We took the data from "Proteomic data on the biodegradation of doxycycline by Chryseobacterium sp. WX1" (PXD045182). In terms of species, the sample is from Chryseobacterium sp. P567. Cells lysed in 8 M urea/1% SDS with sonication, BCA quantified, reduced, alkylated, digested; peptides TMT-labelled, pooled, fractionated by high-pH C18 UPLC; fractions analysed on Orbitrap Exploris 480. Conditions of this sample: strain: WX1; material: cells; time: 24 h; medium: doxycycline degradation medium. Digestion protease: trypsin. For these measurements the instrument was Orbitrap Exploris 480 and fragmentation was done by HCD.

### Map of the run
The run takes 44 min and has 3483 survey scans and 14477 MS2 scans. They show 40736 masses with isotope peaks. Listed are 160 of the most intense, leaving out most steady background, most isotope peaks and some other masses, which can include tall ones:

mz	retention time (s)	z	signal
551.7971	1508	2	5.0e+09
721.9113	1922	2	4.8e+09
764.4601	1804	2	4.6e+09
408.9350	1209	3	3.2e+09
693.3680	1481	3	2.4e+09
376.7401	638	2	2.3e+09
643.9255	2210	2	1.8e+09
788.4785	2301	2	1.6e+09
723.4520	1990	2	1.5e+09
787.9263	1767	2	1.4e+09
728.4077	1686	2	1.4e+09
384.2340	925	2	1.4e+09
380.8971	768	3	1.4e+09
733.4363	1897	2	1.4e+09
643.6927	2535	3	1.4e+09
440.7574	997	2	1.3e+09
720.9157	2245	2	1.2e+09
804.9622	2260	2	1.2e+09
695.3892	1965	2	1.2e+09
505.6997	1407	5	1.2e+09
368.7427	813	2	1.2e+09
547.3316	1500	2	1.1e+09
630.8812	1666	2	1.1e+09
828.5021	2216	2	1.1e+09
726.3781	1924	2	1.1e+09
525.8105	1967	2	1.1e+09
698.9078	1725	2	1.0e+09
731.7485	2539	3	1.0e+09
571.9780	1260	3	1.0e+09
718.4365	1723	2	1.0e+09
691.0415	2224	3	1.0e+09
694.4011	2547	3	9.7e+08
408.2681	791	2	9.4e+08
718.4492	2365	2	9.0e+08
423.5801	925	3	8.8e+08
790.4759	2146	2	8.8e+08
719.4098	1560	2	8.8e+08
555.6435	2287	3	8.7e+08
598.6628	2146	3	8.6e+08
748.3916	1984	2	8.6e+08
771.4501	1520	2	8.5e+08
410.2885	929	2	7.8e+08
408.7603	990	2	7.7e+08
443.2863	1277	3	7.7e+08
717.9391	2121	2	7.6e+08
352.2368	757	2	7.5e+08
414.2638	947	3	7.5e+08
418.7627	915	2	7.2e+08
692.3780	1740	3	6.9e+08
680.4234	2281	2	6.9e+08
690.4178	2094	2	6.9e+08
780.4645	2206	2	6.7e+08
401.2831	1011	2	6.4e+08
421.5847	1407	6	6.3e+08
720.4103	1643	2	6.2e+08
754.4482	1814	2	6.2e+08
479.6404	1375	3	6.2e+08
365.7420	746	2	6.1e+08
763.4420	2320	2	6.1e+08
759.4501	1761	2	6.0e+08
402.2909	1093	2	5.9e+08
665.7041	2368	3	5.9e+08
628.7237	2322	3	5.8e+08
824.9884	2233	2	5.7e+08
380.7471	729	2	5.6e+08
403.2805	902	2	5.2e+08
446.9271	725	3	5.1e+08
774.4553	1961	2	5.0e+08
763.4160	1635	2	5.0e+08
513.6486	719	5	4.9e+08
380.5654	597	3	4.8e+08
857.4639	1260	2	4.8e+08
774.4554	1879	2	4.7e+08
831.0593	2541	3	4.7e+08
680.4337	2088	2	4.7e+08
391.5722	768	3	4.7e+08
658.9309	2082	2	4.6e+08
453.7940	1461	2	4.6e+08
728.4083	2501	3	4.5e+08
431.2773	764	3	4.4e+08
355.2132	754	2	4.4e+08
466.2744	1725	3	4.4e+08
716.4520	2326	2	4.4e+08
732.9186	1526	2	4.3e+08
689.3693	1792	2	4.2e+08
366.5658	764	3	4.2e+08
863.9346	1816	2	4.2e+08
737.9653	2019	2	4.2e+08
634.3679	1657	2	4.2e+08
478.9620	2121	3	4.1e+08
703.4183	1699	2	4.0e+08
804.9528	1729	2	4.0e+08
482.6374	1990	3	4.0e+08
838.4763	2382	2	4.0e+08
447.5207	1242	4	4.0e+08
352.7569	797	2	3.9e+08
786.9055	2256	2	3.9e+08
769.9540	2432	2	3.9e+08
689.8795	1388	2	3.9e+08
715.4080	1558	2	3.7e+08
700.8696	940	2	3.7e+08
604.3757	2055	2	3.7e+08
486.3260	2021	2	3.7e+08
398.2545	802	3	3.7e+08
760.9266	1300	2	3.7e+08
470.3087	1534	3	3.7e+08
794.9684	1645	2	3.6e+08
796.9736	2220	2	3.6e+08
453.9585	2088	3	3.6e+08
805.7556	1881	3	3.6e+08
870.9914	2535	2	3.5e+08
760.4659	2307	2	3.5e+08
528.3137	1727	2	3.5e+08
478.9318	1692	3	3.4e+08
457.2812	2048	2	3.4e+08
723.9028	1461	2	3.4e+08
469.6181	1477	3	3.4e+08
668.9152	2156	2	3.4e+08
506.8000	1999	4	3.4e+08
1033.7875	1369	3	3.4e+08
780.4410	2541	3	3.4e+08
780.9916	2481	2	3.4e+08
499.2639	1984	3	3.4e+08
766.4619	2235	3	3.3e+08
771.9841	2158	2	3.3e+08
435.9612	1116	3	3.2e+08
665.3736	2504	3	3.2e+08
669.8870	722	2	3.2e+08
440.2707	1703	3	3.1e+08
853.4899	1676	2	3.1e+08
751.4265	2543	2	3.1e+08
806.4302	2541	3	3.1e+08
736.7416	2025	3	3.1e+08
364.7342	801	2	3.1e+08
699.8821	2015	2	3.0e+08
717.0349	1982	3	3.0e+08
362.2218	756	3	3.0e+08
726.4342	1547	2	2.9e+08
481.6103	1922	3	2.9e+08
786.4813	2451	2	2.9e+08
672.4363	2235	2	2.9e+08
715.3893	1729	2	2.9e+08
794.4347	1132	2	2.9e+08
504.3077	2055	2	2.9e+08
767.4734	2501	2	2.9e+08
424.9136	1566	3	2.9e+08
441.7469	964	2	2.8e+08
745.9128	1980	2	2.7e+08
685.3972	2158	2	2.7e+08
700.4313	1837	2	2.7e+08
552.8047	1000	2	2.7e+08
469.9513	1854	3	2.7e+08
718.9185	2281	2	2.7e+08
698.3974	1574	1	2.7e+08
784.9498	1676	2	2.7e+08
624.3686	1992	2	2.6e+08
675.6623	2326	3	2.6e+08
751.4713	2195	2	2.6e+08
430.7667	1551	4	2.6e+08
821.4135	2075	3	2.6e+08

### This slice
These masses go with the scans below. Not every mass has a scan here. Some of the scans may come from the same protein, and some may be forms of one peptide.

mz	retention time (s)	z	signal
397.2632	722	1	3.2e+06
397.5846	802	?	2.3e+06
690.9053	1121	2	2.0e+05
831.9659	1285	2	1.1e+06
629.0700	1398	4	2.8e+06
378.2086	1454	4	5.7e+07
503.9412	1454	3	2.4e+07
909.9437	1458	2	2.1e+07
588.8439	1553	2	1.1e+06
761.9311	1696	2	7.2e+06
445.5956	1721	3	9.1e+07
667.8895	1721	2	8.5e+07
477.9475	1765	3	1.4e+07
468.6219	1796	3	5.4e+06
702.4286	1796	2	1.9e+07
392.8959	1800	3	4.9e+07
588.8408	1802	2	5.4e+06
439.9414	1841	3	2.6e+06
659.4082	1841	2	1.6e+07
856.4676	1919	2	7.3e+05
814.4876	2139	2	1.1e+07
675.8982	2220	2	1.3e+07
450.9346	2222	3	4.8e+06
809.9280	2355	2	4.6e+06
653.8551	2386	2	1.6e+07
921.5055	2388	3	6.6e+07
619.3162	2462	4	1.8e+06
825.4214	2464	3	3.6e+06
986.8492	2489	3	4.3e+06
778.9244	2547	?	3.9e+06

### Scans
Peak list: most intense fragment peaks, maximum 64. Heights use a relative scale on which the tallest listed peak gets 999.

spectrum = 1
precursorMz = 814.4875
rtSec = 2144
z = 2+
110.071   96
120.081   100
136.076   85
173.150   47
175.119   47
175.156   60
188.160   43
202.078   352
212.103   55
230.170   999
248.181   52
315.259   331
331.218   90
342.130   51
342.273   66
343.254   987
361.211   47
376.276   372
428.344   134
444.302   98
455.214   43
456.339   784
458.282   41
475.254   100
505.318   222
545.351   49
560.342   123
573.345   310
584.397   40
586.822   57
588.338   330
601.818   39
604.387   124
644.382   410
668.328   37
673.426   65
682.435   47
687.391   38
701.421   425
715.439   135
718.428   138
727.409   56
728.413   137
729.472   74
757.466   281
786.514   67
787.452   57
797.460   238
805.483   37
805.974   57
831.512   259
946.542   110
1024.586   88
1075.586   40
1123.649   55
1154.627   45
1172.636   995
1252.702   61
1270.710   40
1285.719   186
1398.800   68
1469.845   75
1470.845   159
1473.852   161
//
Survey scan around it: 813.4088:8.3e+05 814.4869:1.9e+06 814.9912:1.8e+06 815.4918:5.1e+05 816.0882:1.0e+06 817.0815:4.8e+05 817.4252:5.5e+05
First choice: (tmt)-IIPEDLNVEK(tmt)
Posterior probability: 0.99
Source protein: LysR family transcriptional regulator (EU348_13060, A0A411DNW0, Chryseobacterium indologenes)
What each peak is:
m/z 230.170: tag ion
m/z 315.259: a(1)
m/z 342.130: int(PED)
m/z 343.254: b(1)
m/z 376.276: y(1)
m/z 428.344: a(2)
m/z 455.214: int(IPED)
m/z 456.339: b(2)
m/z 505.318: y(2)
m/z 586.822: y(8)²⁺
m/z 604.387: y(3)
m/z 668.328: int(PEDLNV)
m/z 682.435: b(4)
m/z 718.428: y(4)
m/z 797.460: b(5)
m/z 805.483: prec-H2O²⁺
m/z 805.974: prec-NH3²⁺
m/z 831.512: y(5)
m/z 946.542: y(6)
m/z 1024.586: b(7)
m/z 1075.586: y(7)
m/z 1123.649: b(8)
m/z 1154.627: y(8)-H2O
m/z 1172.636: y(8)
m/z 1252.702: b(9)
m/z 1285.719: y(9)

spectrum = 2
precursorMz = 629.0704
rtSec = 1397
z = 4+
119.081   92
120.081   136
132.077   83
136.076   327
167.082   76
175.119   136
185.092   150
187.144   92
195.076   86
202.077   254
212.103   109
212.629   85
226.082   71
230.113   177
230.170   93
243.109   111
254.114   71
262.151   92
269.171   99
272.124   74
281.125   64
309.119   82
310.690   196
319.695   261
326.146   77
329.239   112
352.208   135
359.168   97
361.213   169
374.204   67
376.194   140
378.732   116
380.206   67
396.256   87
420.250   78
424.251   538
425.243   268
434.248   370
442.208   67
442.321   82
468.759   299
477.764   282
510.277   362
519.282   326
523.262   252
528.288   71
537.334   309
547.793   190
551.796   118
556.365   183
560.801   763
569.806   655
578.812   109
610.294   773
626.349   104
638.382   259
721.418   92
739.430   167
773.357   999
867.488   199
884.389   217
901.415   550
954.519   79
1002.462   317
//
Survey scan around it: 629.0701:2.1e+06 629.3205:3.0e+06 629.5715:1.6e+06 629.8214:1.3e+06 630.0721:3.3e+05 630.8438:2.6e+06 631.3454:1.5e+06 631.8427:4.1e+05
First choice: (tmt)-GHLTTQSTTLNQTQYSFNSR
Posterior probability: 0.99
Source protein: OsmC family peroxiredoxin (EU348_17860, A0A411DRE4, Chryseobacterium indologenes)
What each peak is:
m/z 120.081: imm F
m/z 136.076: imm Y
m/z 175.119: y(1)
m/z 212.103: int(TQ-H2O)
m/z 212.629: b(2)²⁺
m/z 230.113: int(TQ)
m/z 230.170: tag ion
m/z 243.109: int(NQ)
m/z 262.151: y(2)
m/z 269.171: b(3)²⁺
m/z 310.690: b(4)-H2O²⁺
m/z 319.695: b(4)²⁺
m/z 359.168: y(3)-NH3
m/z 361.213: b(5)-H2O²⁺
m/z 376.194: y(3)
m/z 396.256: a(2)
m/z 424.251: b(2)
m/z 425.243: b(6)-H2O²⁺
m/z 434.248: b(6)²⁺
m/z 442.208: y(7)-H2O²⁺
m/z 468.759: b(7)-H2O²⁺
m/z 477.764: b(7)²⁺
m/z 519.282: b(8)-H2O²⁺
m/z 523.262: y(4)
m/z 528.288: b(8)²⁺
m/z 537.334: b(3)
m/z 569.806: b(9)-H2O²⁺
m/z 578.812: b(9)²⁺
m/z 610.294: y(5)
m/z 626.349: b(10)-H2O²⁺
m/z 638.382: b(4)
m/z 721.418: b(5)-H2O
m/z 739.430: b(5)
m/z 773.357: y(6)
m/z 867.488: b(6)
m/z 884.389: y(7)-NH3
m/z 901.415: y(7)
m/z 954.519: b(7)
m/z 1002.462: y(8)

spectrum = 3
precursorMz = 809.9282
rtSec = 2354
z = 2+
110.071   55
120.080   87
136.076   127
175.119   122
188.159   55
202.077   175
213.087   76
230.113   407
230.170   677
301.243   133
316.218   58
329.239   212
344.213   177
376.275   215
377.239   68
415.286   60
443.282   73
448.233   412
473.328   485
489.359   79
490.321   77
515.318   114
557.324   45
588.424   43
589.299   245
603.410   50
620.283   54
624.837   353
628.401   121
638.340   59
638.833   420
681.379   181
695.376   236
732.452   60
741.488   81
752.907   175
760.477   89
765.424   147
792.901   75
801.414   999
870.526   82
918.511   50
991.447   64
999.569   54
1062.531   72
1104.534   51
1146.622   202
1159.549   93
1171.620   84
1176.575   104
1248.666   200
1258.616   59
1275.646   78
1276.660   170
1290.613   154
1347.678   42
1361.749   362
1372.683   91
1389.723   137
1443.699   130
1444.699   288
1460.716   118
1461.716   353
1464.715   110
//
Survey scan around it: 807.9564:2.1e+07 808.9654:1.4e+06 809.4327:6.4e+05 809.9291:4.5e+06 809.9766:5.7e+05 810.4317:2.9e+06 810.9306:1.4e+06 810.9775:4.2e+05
First choice: (tmt)-VWLLEEGN(deam)C(cam)LR
Posterior probability: 0.99
Source protein: LysR family transcriptional regulator (EU348_13060, A0A411DNW0, Chryseobacterium indologenes)
What each peak is:
m/z 175.119: y(1)
m/z 230.170: tag ion
m/z 301.243: a(1)
m/z 329.239: b(1)
m/z 448.233: y(3)
m/z 515.318: b(2)
m/z 620.283: y(5)
m/z 628.401: b(3)
m/z 741.488: b(4)
m/z 801.414: prec-NH3²⁺
m/z 870.526: b(5)
m/z 991.447: y(8)
m/z 999.569: b(6)
m/z 1104.534: y(9)
m/z 1171.620: b(8)
m/z 1290.613: y(10)

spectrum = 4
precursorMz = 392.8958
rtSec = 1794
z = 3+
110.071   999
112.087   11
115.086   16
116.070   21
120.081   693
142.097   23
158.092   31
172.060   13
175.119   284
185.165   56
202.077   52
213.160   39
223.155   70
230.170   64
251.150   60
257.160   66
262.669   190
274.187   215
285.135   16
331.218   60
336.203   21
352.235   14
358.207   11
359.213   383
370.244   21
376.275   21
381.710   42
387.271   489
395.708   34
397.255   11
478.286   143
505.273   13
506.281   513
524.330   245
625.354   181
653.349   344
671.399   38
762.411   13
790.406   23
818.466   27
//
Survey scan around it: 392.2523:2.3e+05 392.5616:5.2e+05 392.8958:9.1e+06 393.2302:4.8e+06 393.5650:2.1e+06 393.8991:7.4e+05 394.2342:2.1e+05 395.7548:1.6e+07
First choice: (tmt)-EFFHIVR
Posterior probability: 0.99
Source protein: Polysaccharide biosynthesis protein (EU348_05115, A0A411DJQ9, Chryseobacterium indologenes)
What each peak is:
m/z 110.071: imm H
m/z 112.087: imm R-NH3
m/z 120.081: imm F
m/z 158.092: y(1)-NH3
m/z 175.119: y(1)
m/z 185.165: int(IV-CO)
m/z 213.160: int(IV)
m/z 223.155: int(HI-CO)
m/z 230.170: tag ion
m/z 251.150: int(HI)
m/z 257.160: y(2)-NH3
m/z 262.669: y(4)²⁺
m/z 274.187: y(2)
m/z 285.135: int(FH)
m/z 331.218: a(1)
m/z 336.203: y(5)²⁺
m/z 359.213: b(1)
m/z 370.244: y(3)-NH3
m/z 387.271: y(3)
m/z 395.708: b(4)²⁺
m/z 478.286: a(2)
m/z 506.281: b(2)
m/z 524.330: y(4)
m/z 625.354: a(3)
m/z 653.349: b(3)
m/z 671.399: y(5)
m/z 762.411: a(4)
m/z 790.406: b(4)
m/z 818.466: y(6)

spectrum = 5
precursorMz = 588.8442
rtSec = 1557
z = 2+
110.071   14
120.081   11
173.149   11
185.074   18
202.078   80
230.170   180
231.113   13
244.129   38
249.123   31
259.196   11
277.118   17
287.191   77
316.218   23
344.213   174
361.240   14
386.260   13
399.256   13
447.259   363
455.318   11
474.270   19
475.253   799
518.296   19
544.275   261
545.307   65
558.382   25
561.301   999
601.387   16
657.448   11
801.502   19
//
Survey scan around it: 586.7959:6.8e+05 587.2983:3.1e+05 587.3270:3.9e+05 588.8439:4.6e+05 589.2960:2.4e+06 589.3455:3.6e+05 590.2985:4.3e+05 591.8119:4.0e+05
First choice: EFVSIK(tmt)PQ
Posterior probability: 0.60
Other candidates: none of these (confidence 0.40)
Source protein: LysR family transcriptional regulator (EU348_13060, A0A411DNW0, Chryseobacterium indologenes), if the peptide is right
What each peak is:
m/z 120.081: imm F
m/z 230.170: tag ion
m/z 244.129: y(2)
m/z 249.123: a(2)
m/z 277.118: b(2)
m/z 601.387: y(3)
m/z 801.502: y(5)

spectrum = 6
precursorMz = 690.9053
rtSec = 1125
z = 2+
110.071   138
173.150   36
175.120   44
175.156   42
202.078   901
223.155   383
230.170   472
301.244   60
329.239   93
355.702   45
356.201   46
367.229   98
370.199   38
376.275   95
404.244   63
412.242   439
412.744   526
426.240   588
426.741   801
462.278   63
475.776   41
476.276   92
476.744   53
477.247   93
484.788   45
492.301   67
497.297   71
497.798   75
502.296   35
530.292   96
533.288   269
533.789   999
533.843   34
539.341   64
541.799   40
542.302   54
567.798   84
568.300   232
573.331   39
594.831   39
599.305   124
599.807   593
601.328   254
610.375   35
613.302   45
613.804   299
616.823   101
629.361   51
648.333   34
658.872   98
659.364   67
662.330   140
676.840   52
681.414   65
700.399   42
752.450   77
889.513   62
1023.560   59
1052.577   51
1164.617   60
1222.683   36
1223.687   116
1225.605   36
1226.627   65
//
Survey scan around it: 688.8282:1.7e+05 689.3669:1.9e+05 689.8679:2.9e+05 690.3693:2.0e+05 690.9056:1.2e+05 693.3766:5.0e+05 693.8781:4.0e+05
First choice: (tmt)-VYHAAAYK(tmt)
Posterior probability: 0.90
Source protein: Polysaccharide biosynthesis protein (EU348_05115, A0A411DJQ9, Chryseobacterium indologenes)
What each peak is:
m/z 110.071: imm H
m/z 230.170: tag ion
m/z 301.244: a(1)
m/z 329.239: b(1)
m/z 376.275: y(1)
m/z 492.301: b(2)
m/z 539.341: y(2)
m/z 610.375: y(3)
m/z 629.361: b(3)
m/z 681.414: y(4)
m/z 700.399: b(4)
m/z 752.450: y(5)
m/z 889.513: y(6)
m/z 1052.577: y(7)

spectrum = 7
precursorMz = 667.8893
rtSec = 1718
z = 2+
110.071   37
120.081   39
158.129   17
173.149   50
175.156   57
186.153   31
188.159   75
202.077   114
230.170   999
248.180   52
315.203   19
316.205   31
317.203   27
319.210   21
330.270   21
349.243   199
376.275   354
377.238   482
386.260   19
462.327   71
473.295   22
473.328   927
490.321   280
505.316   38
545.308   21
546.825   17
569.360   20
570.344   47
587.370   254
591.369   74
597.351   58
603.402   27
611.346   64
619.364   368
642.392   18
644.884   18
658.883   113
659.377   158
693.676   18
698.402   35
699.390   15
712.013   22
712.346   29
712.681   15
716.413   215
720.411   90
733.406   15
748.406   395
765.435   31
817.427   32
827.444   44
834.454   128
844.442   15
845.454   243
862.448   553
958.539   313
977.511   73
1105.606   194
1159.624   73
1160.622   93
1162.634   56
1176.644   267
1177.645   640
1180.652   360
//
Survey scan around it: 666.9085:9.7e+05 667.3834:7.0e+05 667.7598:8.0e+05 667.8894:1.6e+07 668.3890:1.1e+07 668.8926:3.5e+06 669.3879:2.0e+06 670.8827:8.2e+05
First choice: (tmt)-FLEENPK(tmt)
Posterior probability: 0.99
Source protein: a variant or close relative of LysR family transcriptional regulator (EU348_13060, A0A411DNW0, Chryseobacterium indologenes)
What each peak is:
m/z 120.081: imm F
m/z 230.170: tag ion
m/z 349.243: a(1)
m/z 376.275: y(1)
m/z 377.238: b(1)
m/z 462.327: a(2)
m/z 473.328: y(2)
m/z 490.321: b(2)
m/z 569.360: y(3)-H2O
m/z 570.344: y(3)-NH3
m/z 587.370: y(3)
m/z 591.369: a(3)
m/z 619.364: b(3)
m/z 658.883: prec-H2O²⁺
m/z 659.377: prec-NH3²⁺
m/z 698.402: y(4)-H2O
m/z 699.390: y(4)-NH3
m/z 716.413: y(4)
m/z 720.411: a(4)
m/z 748.406: b(4)
m/z 827.444: y(5)-H2O
m/z 834.454: a(5)
m/z 844.442: b(5)-H2O
m/z 845.454: y(5)
m/z 862.448: b(5)
m/z 958.539: y(6)

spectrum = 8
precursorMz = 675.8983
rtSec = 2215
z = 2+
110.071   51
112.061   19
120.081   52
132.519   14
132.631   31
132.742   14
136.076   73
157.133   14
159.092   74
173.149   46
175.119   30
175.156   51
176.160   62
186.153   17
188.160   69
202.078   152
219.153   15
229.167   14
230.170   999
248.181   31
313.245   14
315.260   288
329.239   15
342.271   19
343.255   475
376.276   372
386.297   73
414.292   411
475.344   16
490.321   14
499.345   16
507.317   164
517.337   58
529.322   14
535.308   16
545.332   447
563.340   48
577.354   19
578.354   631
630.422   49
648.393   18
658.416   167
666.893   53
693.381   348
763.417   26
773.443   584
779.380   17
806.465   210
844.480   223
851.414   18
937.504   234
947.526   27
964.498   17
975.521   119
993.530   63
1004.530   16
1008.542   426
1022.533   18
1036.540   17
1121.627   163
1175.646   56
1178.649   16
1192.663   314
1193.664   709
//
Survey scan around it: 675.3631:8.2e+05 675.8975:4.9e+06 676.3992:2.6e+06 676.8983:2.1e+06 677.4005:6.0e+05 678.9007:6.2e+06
First choice: (tmt)-LAMIDAMK(tmt)
Posterior probability: 0.99
Source protein: a variant or close relative of 1,4-alpha-glucan branching protein (EU348_04245, A0A411DJ89, Chryseobacterium indologenes)
What each peak is:
m/z 230.170: tag ion
m/z 315.260: a(1)
m/z 343.255: b(1)
m/z 376.276: y(1)
m/z 386.297: a(2)
m/z 414.292: b(2)
m/z 507.317: y(2)
m/z 517.337: a(3)
m/z 545.332: b(3)
m/z 578.354: y(3)
m/z 630.422: a(4)
m/z 658.416: b(4)
m/z 666.893: prec-H2O²⁺
m/z 693.381: y(4)
m/z 773.443: b(5)
m/z 806.465: y(5)
m/z 844.480: b(6)
m/z 937.504: y(6)
m/z 947.526: a(7)
m/z 975.521: b(7)
m/z 1008.542: y(7)

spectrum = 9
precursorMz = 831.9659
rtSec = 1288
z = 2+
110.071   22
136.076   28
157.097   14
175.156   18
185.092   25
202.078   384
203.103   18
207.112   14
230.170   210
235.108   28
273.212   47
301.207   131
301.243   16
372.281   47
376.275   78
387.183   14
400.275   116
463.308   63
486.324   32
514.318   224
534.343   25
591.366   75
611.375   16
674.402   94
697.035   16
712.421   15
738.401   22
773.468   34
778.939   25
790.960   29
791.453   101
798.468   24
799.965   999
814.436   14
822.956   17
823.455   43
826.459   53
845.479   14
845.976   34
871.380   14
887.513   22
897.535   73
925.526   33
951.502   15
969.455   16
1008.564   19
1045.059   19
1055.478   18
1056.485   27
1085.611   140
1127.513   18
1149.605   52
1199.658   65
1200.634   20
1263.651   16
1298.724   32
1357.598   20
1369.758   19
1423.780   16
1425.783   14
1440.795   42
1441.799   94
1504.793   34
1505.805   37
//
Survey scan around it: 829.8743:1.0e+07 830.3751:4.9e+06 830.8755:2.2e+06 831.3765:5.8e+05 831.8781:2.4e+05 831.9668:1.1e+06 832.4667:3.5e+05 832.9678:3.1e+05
First choice: (tmt)-AVNPTNVM(ox)GASK(tmt)
Posterior probability: 0.99
Source protein: Polysaccharide biosynthesis protein (EU348_05115, A0A411DJQ9, Chryseobacterium indologenes)
What each peak is:
m/z 230.170: tag ion
m/z 273.212: a(1)
m/z 301.207: b(1)
m/z 372.281: a(2)
m/z 376.275: y(1)
m/z 400.275: b(2)
m/z 463.308: y(2)
m/z 486.324: a(3)
m/z 514.318: b(3)
m/z 534.343: y(3)
m/z 591.366: y(4)
m/z 611.375: b(4)
m/z 674.402: y(5)-CH4SO
m/z 712.421: b(5)
m/z 738.401: y(5)
m/z 773.468: y(6)-CH4SO
m/z 798.468: a(6)
m/z 799.965: prec-CH4SO²⁺
m/z 822.956: prec-H2O²⁺
m/z 823.455: prec-NH3²⁺
m/z 826.459: b(6)
m/z 887.513: y(7)-CH4SO
m/z 897.535: a(7)
m/z 925.526: b(7)
m/z 951.502: y(7)
m/z 1008.564: b(8)-CH4SO
m/z 1085.611: y(9)-CH4SO
m/z 1149.605: y(9)
m/z 1199.658: y(10)-CH4SO
m/z 1200.634: b(10)
m/z 1263.651: y(10)
m/z 1298.724: y(11)-CH4SO

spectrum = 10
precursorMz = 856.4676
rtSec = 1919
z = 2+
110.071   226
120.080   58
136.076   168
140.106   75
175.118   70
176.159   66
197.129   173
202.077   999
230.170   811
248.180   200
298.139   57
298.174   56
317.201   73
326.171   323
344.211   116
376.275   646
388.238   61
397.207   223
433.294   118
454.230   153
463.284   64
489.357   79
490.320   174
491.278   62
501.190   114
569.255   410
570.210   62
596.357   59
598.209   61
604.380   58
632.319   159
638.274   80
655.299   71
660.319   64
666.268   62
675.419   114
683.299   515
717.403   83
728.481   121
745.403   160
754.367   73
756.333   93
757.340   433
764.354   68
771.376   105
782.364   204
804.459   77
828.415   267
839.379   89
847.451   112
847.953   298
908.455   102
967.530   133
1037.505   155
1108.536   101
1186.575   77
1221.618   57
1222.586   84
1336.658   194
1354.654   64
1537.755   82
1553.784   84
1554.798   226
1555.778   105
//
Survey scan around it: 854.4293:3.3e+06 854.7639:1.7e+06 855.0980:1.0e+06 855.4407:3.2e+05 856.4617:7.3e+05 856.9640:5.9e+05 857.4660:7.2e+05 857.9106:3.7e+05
First choice: (tmt)-SNNSIYEALDK(tmt)
Posterior probability: 0.99
Source protein: Polysaccharide biosynthesis protein (EU348_05115, A0A411DJQ9, Chryseobacterium indologenes)
What each peak is:
m/z 136.076: imm Y
m/z 230.170: tag ion
m/z 317.201: b(1)
m/z 376.275: y(1)
m/z 604.380: y(3)
m/z 632.319: b(4)
m/z 675.419: y(4)
m/z 717.403: a(5)
m/z 745.403: b(5)
m/z 804.459: y(5)
m/z 847.451: prec-H2O²⁺
m/z 847.953: prec-NH3²⁺
m/z 908.455: b(6)
m/z 967.530: y(6)
m/z 1037.505: b(7)
m/z 1108.536: b(8)
m/z 1221.618: b(9)
m/z 1336.658: b(10)

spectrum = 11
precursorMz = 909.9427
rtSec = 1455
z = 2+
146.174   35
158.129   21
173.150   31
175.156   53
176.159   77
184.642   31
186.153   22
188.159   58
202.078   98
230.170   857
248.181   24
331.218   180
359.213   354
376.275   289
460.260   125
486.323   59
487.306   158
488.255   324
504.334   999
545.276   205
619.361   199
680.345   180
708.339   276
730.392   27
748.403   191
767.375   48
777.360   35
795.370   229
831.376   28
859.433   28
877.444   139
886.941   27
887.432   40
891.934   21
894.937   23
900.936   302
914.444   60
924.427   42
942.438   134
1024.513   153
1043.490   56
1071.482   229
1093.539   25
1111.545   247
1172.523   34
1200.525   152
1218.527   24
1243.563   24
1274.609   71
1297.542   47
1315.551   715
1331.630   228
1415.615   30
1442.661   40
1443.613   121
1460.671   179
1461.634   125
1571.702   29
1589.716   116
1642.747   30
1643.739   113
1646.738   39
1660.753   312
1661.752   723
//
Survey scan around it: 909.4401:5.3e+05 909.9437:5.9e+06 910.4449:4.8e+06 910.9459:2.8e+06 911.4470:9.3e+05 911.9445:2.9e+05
First choice: (tmt)-EEGYSFEEDQK(tmt)
Posterior probability: 0.99
Source protein: Transcription antitermination protein NusB (EU348_01975, A0A411DHY2, Chryseobacterium indologenes)
What each peak is:
m/z 230.170: tag ion
m/z 331.218: a(1)
m/z 359.213: b(1)
m/z 376.275: y(1)
m/z 460.260: a(2)
m/z 486.323: y(2)-H2O
m/z 487.306: y(2)-NH3
m/z 488.255: b(2)
m/z 504.334: y(2)
m/z 545.276: b(3)
m/z 619.361: y(3)
m/z 680.345: a(4)
m/z 708.339: b(4)
m/z 730.392: y(4)-H2O
m/z 748.403: y(4)
m/z 767.375: a(5)
m/z 777.360: b(5)-H2O
m/z 795.370: b(5)
m/z 859.433: y(5)-H2O
m/z 877.444: y(5)
m/z 900.936: prec-H2O²⁺
m/z 914.444: a(6)
m/z 924.427: b(6)-H2O
m/z 942.438: b(6)
m/z 1024.513: y(6)
m/z 1043.490: a(7)
m/z 1071.482: b(7)
m/z 1093.539: y(7)-H2O
m/z 1111.545: y(7)
m/z 1172.523: a(8)
m/z 1200.525: b(8)
m/z 1274.609: y(8)
m/z 1297.542: b(9)-H2O
m/z 1315.551: b(9)
m/z 1331.630: y(9)
m/z 1415.615: a(10)
m/z 1442.661: y(10)-H2O
m/z 1443.613: b(10)
m/z 1460.671: y(10)

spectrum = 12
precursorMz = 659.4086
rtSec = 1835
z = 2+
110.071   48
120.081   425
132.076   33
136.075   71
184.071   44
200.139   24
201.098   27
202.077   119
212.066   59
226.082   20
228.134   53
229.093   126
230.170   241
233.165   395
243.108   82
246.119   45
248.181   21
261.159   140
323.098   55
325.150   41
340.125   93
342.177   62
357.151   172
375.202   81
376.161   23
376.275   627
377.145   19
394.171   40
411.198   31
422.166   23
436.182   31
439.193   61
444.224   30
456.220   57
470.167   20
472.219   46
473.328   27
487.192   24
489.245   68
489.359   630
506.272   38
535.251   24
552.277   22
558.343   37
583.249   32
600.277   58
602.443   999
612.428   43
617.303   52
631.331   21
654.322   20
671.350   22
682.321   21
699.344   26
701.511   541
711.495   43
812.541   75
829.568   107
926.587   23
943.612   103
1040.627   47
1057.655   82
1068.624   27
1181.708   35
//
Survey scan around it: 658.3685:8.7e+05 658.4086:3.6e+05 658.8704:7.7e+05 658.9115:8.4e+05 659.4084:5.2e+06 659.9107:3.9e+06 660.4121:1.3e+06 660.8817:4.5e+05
First choice: FINNQVLIK(tmt)
Posterior probability: 0.99
Source protein: a variant or close relative of Transcription antitermination protein NusB (EU348_01975, A0A411DHY2, Chryseobacterium indologenes)
What each peak is:
m/z 120.081: imm F
m/z 200.139: int(IN-CO)
m/z 201.098: int(NN-CO)
m/z 228.134: int(IN)
m/z 229.093: int(NN)
m/z 230.170: tag ion
m/z 233.165: a(2)
m/z 243.108: int(NQ)
m/z 261.159: b(2)
m/z 342.177: int(INN)
m/z 357.151: int(NNQ)
m/z 375.202: b(3)
m/z 376.275: y(1)
m/z 456.220: int(NNQV)
m/z 472.219: b(4)-NH3
m/z 489.245: b(4)
m/z 489.359: y(2)
m/z 600.277: b(5)-NH3
m/z 602.443: y(3)
m/z 617.303: b(5)
m/z 699.344: b(6)-NH3
m/z 701.511: y(4)
m/z 812.541: y(5)-NH3
m/z 829.568: y(5)
m/z 926.587: y(6)-NH3
m/z 943.612: y(6)
m/z 1040.627: y(7)-NH3
m/z 1057.655: y(7)

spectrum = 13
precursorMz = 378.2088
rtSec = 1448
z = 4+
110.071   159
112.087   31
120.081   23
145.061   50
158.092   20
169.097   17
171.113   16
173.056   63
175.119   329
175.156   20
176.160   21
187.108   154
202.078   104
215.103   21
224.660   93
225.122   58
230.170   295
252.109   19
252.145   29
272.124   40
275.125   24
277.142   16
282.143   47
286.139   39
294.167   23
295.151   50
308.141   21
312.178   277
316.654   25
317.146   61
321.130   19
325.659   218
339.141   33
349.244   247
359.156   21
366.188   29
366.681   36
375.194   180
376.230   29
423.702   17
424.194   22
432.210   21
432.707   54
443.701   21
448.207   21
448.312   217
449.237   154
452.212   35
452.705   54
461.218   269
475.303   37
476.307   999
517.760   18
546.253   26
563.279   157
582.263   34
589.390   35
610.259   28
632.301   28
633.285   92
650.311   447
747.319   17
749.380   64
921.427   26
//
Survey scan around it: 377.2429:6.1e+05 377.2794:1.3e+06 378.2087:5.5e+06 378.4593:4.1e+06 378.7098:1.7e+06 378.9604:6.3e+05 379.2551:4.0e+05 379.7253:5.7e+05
First choice: (tmt)-FVLGDVSNHHR
Posterior probability: 0.99
Source protein: Polysaccharide biosynthesis protein (EU348_05115, A0A411DJQ9, Chryseobacterium indologenes)
What each peak is:
m/z 110.071: imm H
m/z 112.087: imm R-NH3
m/z 120.081: imm F
m/z 145.061: int(GD-CO)
m/z 158.092: y(1)-NH3
m/z 169.097: int(VS-H2O)
m/z 171.113: int(LG)
m/z 173.056: int(GD)
m/z 175.119: y(1)
m/z 187.108: int(VS)
m/z 215.103: int(DV)
m/z 225.122: y(3)²⁺
m/z 230.170: tag ion
m/z 252.109: int(NH)
m/z 272.124: int(GDV)
m/z 275.125: int(HH)
m/z 282.143: y(4)²⁺
m/z 286.139: int(LGD)
m/z 294.167: y(2)-H2O
m/z 295.151: y(2)-NH3
m/z 312.178: y(2)
m/z 316.654: y(5)-H2O²⁺
m/z 317.146: y(5)-NH3²⁺
m/z 321.130: int(SNH-H2O)
m/z 325.659: y(5)²⁺
m/z 339.141: int(SNH)
m/z 349.244: a(1)
m/z 359.156: int(GDVS)
m/z 366.188: y(6)-H2O²⁺
m/z 366.681: y(6)-NH3²⁺
m/z 375.194: y(6)²⁺
m/z 423.702: y(7)-H2O²⁺
m/z 424.194: y(7)-NH3²⁺
m/z 432.210: y(3)-NH3
m/z 432.707: y(7)²⁺
m/z 448.312: a(2)
m/z 449.237: y(3)
m/z 452.212: y(8)-H2O²⁺
m/z 452.705: y(8)-NH3²⁺
m/z 461.218: y(8)²⁺
m/z 476.307: b(2)
m/z 517.760: y(9)²⁺
m/z 546.253: y(4)-NH3
m/z 563.279: y(4)
m/z 589.390: b(3)
m/z 632.301: y(5)-H2O
m/z 633.285: y(5)-NH3
m/z 650.311: y(5)
m/z 749.380: y(6)
m/z 921.427: y(8)

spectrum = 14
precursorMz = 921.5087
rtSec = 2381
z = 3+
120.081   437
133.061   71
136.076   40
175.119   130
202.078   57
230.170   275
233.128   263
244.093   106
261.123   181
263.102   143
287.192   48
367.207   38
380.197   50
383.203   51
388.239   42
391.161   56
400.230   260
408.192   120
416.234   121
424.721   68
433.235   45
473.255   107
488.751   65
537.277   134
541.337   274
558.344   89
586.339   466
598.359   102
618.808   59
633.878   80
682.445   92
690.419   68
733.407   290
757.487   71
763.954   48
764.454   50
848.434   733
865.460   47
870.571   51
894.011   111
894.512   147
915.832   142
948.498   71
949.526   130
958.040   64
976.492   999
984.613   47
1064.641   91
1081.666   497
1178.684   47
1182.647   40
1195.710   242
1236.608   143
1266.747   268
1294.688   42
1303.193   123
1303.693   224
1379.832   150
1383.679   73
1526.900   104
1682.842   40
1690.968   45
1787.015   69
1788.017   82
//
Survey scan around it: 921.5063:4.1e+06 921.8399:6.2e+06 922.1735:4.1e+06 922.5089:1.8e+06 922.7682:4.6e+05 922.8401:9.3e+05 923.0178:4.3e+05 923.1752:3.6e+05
First choice: (tmt)-GEGLFDQP(ox)FFLANPNLK(tmt)PQR
Posterior probability: 0.65
Other candidates: none of these (confidence 0.35)
Source protein: SusC/RagA family TonB-linked outer membrane protein (AOB46_06790, A0A0N0IX52, Chryseobacterium indologenes), if the peptide is right
What each peak is:
m/z 120.081: imm F
m/z 175.119: y(1)
m/z 230.170: tag ion
m/z 233.128: int(P(ox)F-CO)
m/z 244.093: int(DQ)
m/z 261.123: int(P(ox)F)
m/z 263.102: int(FD)
m/z 287.192: b(1)
m/z 383.203: y(3)-NH3
m/z 388.239: a(2)
m/z 391.161: int(FDQ)
m/z 400.230: y(3)
m/z 408.192: int(P(ox)FF)
m/z 416.234: b(2)
m/z 473.255: b(3)
m/z 541.337: y(7)²⁺
m/z 558.344: a(4)
m/z 586.339: b(4)
m/z 598.359: y(8)²⁺
m/z 633.878: y(9)²⁺
m/z 682.445: int(PNLK(tmt))
m/z 690.419: y(10)²⁺
m/z 733.407: b(5)
m/z 757.487: y(4)
m/z 763.954: y(11)²⁺
m/z 764.454: y(11)²⁺+i
m/z 848.434: b(6)
m/z 870.571: y(5)
m/z 894.011: y(13)²⁺
m/z 894.512: y(13)²⁺+i
m/z 915.832: prec-NH3³⁺
m/z 948.498: a(7)
m/z 949.526: y(14)-NH3²⁺
m/z 958.040: y(14)²⁺
m/z 976.492: b(7)
m/z 984.613: y(6)
m/z 1064.641: y(7)-NH3
m/z 1081.666: y(7)
m/z 1178.684: y(8)-NH3
m/z 1195.710: y(8)
m/z 1236.608: b(9)
m/z 1266.747: y(9)
m/z 1294.688: b(19)²⁺
m/z 1379.832: y(10)
m/z 1383.679: b(10)
m/z 1526.900: y(11)
m/z 1787.015: y(13)
m/z 1788.017: y(13)+i

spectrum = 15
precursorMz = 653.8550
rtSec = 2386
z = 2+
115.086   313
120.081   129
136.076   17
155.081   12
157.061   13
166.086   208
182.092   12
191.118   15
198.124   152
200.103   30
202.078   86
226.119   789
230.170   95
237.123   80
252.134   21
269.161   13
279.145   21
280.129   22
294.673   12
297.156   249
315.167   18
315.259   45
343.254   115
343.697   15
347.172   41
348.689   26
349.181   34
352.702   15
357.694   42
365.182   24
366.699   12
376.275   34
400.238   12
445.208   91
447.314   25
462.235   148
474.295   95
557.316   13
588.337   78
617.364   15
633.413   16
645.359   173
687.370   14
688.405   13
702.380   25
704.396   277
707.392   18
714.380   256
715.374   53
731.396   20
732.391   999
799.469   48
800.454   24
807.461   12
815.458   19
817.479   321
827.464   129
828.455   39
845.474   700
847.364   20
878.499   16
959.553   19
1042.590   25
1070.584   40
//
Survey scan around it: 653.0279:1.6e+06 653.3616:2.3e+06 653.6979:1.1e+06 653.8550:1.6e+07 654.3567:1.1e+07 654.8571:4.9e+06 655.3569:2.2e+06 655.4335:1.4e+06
First choice: (tmt)-LMNGSLPQAF
Posterior probability: 0.99
Source protein: SusC/RagA family TonB-linked outer membrane protein (AOB46_06790, A0A0N0IX52, Chryseobacterium indologenes)
What each peak is:
m/z 120.081: imm F
m/z 166.086: y(1)
m/z 198.124: int(PQ-CO)
m/z 200.103: int(QA)
m/z 226.119: int(PQ)
m/z 230.170: tag ion
m/z 237.123: y(2)
m/z 297.156: int(PQA)
m/z 315.259: a(1)
m/z 343.254: b(1)
m/z 347.172: y(3)-H2O
m/z 365.182: y(3)
m/z 445.208: y(4)-NH3
m/z 462.235: y(4)
m/z 474.295: b(2)
m/z 588.337: b(3)
m/z 617.364: a(4)
m/z 645.359: b(4)
m/z 704.396: a(5)
m/z 714.380: b(5)-H2O
m/z 732.391: b(5)
m/z 817.479: a(6)
m/z 827.464: b(6)-H2O
m/z 828.455: b(6)-NH3
m/z 845.474: b(6)
m/z 1042.590: a(8)
m/z 1070.584: b(8)

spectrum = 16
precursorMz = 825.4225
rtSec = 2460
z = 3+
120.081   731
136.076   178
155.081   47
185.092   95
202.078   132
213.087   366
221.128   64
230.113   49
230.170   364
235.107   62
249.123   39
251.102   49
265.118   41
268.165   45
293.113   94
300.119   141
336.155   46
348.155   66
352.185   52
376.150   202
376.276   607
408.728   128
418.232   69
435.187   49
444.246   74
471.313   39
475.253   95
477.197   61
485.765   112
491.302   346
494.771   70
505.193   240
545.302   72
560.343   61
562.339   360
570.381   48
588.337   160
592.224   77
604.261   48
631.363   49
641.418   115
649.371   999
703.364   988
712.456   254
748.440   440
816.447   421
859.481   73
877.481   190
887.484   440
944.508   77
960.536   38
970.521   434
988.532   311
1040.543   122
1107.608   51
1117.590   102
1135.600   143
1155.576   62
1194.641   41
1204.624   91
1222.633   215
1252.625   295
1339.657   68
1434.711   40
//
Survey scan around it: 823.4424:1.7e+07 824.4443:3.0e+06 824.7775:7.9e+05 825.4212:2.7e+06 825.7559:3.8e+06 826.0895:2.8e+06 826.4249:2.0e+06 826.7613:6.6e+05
First choice: (tmt)-GMGIDLATFSPDYEVSADK(tmt)
Posterior probability: 0.99
Source protein: DNA topoisomerase 1 (topA, A0A411DNY2, Chryseobacterium indologenes)
What each peak is:
m/z 120.081: imm F
m/z 136.076: imm Y
m/z 185.092: int(SP)
m/z 213.087: int(PD)
m/z 221.128: int(TF-CO)
m/z 230.170: tag ion
m/z 235.107: int(FS)
m/z 249.123: int(TF)
m/z 265.118: int(YE-CO)
m/z 293.113: int(YE)
m/z 300.119: int(SPD)
m/z 336.155: int(TFS)
m/z 376.150: int(PDY)
m/z 376.276: y(1)
m/z 418.232: b(2)
m/z 475.253: b(3)
m/z 491.302: y(2)
m/z 505.193: int(PDYE)
m/z 560.343: a(4)
m/z 562.339: y(3)
m/z 588.337: b(4)
m/z 604.261: int(PDYEV)
m/z 631.363: y(4)-H2O
m/z 649.371: y(4)
m/z 703.364: b(5)
m/z 748.440: y(5)
m/z 816.447: b(6)
m/z 877.481: y(6)
m/z 887.484: b(7)
m/z 960.536: a(8)
m/z 970.521: b(8)-H2O
m/z 988.532: b(8)
m/z 1040.543: y(7)
m/z 1107.608: a(9)
m/z 1117.590: b(9)-H2O
m/z 1135.600: b(9)
m/z 1155.576: y(8)
m/z 1194.641: a(10)
m/z 1204.624: b(10)-H2O
m/z 1222.633: b(10)
m/z 1252.625: y(9)
m/z 1339.657: y(10)
m/z 1434.711: b(12)

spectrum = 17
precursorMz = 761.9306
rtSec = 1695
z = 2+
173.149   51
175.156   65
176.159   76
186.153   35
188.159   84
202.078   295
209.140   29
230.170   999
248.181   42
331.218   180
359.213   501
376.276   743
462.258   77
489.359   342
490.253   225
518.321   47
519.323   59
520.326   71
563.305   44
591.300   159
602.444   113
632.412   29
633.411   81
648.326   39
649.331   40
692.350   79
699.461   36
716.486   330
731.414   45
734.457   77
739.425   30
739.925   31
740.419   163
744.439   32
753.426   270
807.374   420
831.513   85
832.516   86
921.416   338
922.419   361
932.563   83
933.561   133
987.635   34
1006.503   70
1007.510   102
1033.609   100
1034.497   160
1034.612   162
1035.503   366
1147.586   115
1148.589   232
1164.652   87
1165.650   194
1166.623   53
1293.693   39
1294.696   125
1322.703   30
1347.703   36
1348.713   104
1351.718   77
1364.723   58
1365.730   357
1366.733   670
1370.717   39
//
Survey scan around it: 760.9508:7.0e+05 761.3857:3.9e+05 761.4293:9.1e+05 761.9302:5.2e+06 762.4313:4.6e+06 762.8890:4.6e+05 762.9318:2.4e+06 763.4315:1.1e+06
First choice: (tmt)-EMTTDNIIK(tmt)
Posterior probability: 0.99
Source protein: LysR family transcriptional regulator (EU348_13060, A0A411DNW0, Chryseobacterium indologenes)
What each peak is:
m/z 230.170: tag ion
m/z 331.218: a(1)
m/z 359.213: b(1)
m/z 376.276: y(1)
m/z 462.258: a(2)
m/z 489.359: y(2)
m/z 490.253: b(2)
m/z 563.305: a(3)
m/z 591.300: b(3)
m/z 602.444: y(3)
m/z 692.350: b(4)
m/z 699.461: y(4)-NH3
m/z 716.486: y(4)
m/z 807.374: b(5)
m/z 831.513: y(5)
m/z 832.516: y(5)+i
m/z 921.416: b(6)
m/z 922.419: b(6)+i
m/z 932.563: y(6)
m/z 1006.503: a(7)
m/z 1033.609: y(7)
m/z 1034.497: b(7)
m/z 1147.586: b(8)
m/z 1164.652: y(8)

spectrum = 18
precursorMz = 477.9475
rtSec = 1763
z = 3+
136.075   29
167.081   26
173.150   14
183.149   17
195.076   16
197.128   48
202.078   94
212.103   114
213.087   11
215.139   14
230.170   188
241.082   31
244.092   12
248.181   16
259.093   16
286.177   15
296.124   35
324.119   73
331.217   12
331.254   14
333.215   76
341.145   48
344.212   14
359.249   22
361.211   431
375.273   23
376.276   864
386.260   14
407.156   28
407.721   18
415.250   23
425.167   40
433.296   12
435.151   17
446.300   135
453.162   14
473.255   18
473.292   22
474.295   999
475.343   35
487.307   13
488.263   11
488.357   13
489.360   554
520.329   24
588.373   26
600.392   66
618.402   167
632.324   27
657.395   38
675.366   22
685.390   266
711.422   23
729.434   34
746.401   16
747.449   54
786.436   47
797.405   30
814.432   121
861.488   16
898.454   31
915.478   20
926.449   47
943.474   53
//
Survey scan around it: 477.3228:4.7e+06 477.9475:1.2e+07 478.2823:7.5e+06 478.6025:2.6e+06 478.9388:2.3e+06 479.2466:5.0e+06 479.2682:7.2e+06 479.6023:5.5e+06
First choice: (tmt)-MIPNEEIK(tmt)
Posterior probability: 0.99
Source protein: SRPBCC domain-containing protein (EU348_09795, A0A411DM68, Chryseobacterium indologenes)
What each peak is:
m/z 212.103: int(PN)
m/z 230.170: tag ion
m/z 241.082: int(EE-H2O)
m/z 244.092: int(NE)
m/z 259.093: int(EE)
m/z 333.215: a(1)
m/z 341.145: int(PNE)
m/z 359.249: y(1)-NH3
m/z 361.211: b(1)
m/z 376.276: y(1)
m/z 446.300: a(2)
m/z 474.295: b(2)
m/z 489.360: y(2)
m/z 600.392: y(3)-H2O
m/z 618.402: y(3)
m/z 657.395: a(4)
m/z 685.390: b(4)
m/z 729.434: y(4)-H2O
m/z 747.449: y(4)
m/z 786.436: a(5)
m/z 797.405: b(5)-NH3
m/z 814.432: b(5)
m/z 861.488: y(5)
m/z 915.478: a(6)
m/z 926.449: b(6)-NH3
m/z 943.474: b(6)

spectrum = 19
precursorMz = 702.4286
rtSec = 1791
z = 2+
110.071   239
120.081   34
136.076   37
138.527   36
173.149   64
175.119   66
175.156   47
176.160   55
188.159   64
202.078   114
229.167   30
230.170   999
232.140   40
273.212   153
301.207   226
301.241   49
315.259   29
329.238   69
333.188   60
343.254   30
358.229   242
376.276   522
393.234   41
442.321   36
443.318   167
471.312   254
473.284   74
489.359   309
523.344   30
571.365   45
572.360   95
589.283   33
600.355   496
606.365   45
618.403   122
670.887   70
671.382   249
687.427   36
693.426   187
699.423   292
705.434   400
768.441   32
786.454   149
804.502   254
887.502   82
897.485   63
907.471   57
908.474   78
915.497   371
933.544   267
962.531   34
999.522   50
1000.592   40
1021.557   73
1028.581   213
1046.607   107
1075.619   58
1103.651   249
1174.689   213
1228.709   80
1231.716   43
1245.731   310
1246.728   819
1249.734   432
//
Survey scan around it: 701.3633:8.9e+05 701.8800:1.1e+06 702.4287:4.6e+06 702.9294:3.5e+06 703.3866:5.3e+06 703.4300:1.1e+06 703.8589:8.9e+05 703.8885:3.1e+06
First choice: (tmt)-AGIEVSEIK(tmt)
Posterior probability: 0.99
Source protein: Ribosomal RNA small subunit methyltransferase E (EU348_15200, A0A411DQ43, Chryseobacterium indologenes)
What each peak is:
m/z 230.170: tag ion
m/z 273.212: a(1)
m/z 301.207: b(1)
m/z 358.229: b(2)
m/z 376.276: y(1)
m/z 443.318: a(3)
m/z 471.312: b(3)
m/z 489.359: y(2)
m/z 572.360: a(4)
m/z 600.355: b(4)
m/z 618.403: y(3)
m/z 687.427: y(4)-H2O
m/z 693.426: prec-H2O²⁺
m/z 699.423: b(5)
m/z 705.434: y(4)
m/z 768.441: b(6)-H2O
m/z 786.454: b(6)
m/z 804.502: y(5)
m/z 887.502: a(7)
m/z 897.485: b(7)-H2O
m/z 915.497: b(7)
m/z 933.544: y(6)
m/z 1000.592: a(8)
m/z 1028.581: b(8)
m/z 1103.651: y(8)

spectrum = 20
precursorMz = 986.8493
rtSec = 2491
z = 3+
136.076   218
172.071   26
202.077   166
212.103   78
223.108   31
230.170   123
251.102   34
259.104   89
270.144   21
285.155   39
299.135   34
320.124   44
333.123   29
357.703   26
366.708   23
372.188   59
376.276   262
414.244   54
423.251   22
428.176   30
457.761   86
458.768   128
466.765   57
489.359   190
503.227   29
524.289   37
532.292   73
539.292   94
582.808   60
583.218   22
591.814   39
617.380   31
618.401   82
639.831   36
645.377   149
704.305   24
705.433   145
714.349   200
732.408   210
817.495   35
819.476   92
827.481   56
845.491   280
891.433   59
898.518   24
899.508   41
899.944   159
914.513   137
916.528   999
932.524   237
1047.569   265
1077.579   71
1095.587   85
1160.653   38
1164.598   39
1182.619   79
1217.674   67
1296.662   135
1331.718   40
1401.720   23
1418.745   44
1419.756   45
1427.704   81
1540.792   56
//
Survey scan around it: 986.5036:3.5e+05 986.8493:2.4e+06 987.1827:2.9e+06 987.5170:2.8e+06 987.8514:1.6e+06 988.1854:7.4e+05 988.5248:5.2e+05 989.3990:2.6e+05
First choice: not identified

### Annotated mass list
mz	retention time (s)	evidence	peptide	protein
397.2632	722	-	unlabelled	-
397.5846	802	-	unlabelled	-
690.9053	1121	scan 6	(tmt)-VYHAAAYK(tmt)	Polysaccharide biosynthesis protein (A0A411DJQ9)
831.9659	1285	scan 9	(tmt)-AVNPTNVM(ox)GASK(tmt)	Polysaccharide biosynthesis protein (A0A411DJQ9)
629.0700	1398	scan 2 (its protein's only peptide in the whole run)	(tmt)-GHLTTQSTTLNQTQYSFNSR	OsmC family peroxiredoxin (A0A411DRE4) (rests on one peptide)
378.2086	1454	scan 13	(tmt)-FVLGDVSNHHR	Polysaccharide biosynthesis protein (A0A411DJQ9)
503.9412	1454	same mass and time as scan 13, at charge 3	(tmt)-FVLGDVSNHHR	Polysaccharide biosynthesis protein (A0A411DJQ9)
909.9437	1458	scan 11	(tmt)-EEGYSFEEDQK(tmt)	Transcription antitermination protein NusB (A0A411DHY2)
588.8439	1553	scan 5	EFVSIK(tmt)PQ (uncertain)	LysR family transcriptional regulator (A0A411DNW0), if the peptide is right
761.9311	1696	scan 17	(tmt)-EMTTDNIIK(tmt)	LysR family transcriptional regulator (A0A411DNW0)
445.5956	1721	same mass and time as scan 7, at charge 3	(tmt)-FLEENPK(tmt)	a variant or close relative of LysR family transcriptional regulator (A0A411DNW0)
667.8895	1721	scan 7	(tmt)-FLEENPK(tmt)	a variant or close relative of LysR family transcriptional regulator (A0A411DNW0)
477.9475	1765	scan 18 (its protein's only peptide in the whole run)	(tmt)-MIPNEEIK(tmt)	SRPBCC domain-containing protein (A0A411DM68) (rests on one peptide)
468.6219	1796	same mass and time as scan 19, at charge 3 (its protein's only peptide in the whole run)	(tmt)-AGIEVSEIK(tmt)	Ribosomal RNA small subunit methyltransferase E (A0A411DQ43) (rests on one peptide)
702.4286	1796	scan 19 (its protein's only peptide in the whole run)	(tmt)-AGIEVSEIK(tmt)	Ribosomal RNA small subunit methyltransferase E (A0A411DQ43) (rests on one peptide)
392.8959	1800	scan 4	(tmt)-EFFHIVR	Polysaccharide biosynthesis protein (A0A411DJQ9)
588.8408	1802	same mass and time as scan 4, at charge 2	(tmt)-EFFHIVR	Polysaccharide biosynthesis protein (A0A411DJQ9)
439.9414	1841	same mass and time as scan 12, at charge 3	FINNQVLIK(tmt)	a variant or close relative of Transcription antitermination protein NusB (A0A411DHY2)
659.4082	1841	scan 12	FINNQVLIK(tmt)	a variant or close relative of Transcription antitermination protein NusB (A0A411DHY2)
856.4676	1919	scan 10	(tmt)-SNNSIYEALDK(tmt)	Polysaccharide biosynthesis protein (A0A411DJQ9)
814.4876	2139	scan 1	(tmt)-IIPEDLNVEK(tmt)	LysR family transcriptional regulator (A0A411DNW0)
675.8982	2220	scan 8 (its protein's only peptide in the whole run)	(tmt)-LAMIDAMK(tmt)	a variant or close relative of 1,4-alpha-glucan branching protein (A0A411DJ89) (rests on one peptide)
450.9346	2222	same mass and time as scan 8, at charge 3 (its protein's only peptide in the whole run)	(tmt)-LAMIDAMK(tmt)	a variant or close relative of 1,4-alpha-glucan branching protein (A0A411DJ89) (rests on one peptide)
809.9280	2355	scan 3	(tmt)-VWLLEEGN(deam)C(cam)LR	LysR family transcriptional regulator (A0A411DNW0)
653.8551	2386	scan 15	(tmt)-LMNGSLPQAF	SusC/RagA family TonB-linked outer membrane protein (A0A0N0IX52)
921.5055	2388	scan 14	(tmt)-GEGLFDQP(ox)FFLANPNLK(tmt)PQR (uncertain)	SusC/RagA family TonB-linked outer membrane protein (A0A0N0IX52), if the peptide is right
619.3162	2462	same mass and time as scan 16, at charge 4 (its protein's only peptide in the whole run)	(tmt)-GMGIDLATFSPDYEVSADK(tmt)	topA (rests on one peptide)
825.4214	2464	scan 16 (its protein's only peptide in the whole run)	(tmt)-GMGIDLATFSPDYEVSADK(tmt)	topA (rests on one peptide)
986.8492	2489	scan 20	unlabelled	-
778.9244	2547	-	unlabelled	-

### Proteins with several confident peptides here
- Scans 1, 3, 7 and 17: 4 peptides of LysR family transcriptional regulator (EU348_13060, A0A411DNW0, Chryseobacterium indologenes) or of its close relatives. Scan 5 may belong here too.
- Scans 4, 6, 9, 10 and 13: 5 peptides of Polysaccharide biosynthesis protein (EU348_05115, A0A411DJQ9, Chryseobacterium indologenes). These scans cover residues 150-156, 359-369, 382-389, 432-443 and 632-642 of its 642 residues.
- Scans 11 and 12: 2 peptides of Transcription antitermination protein NusB (EU348_01975, A0A411DHY2, Chryseobacterium indologenes) or of its close relatives.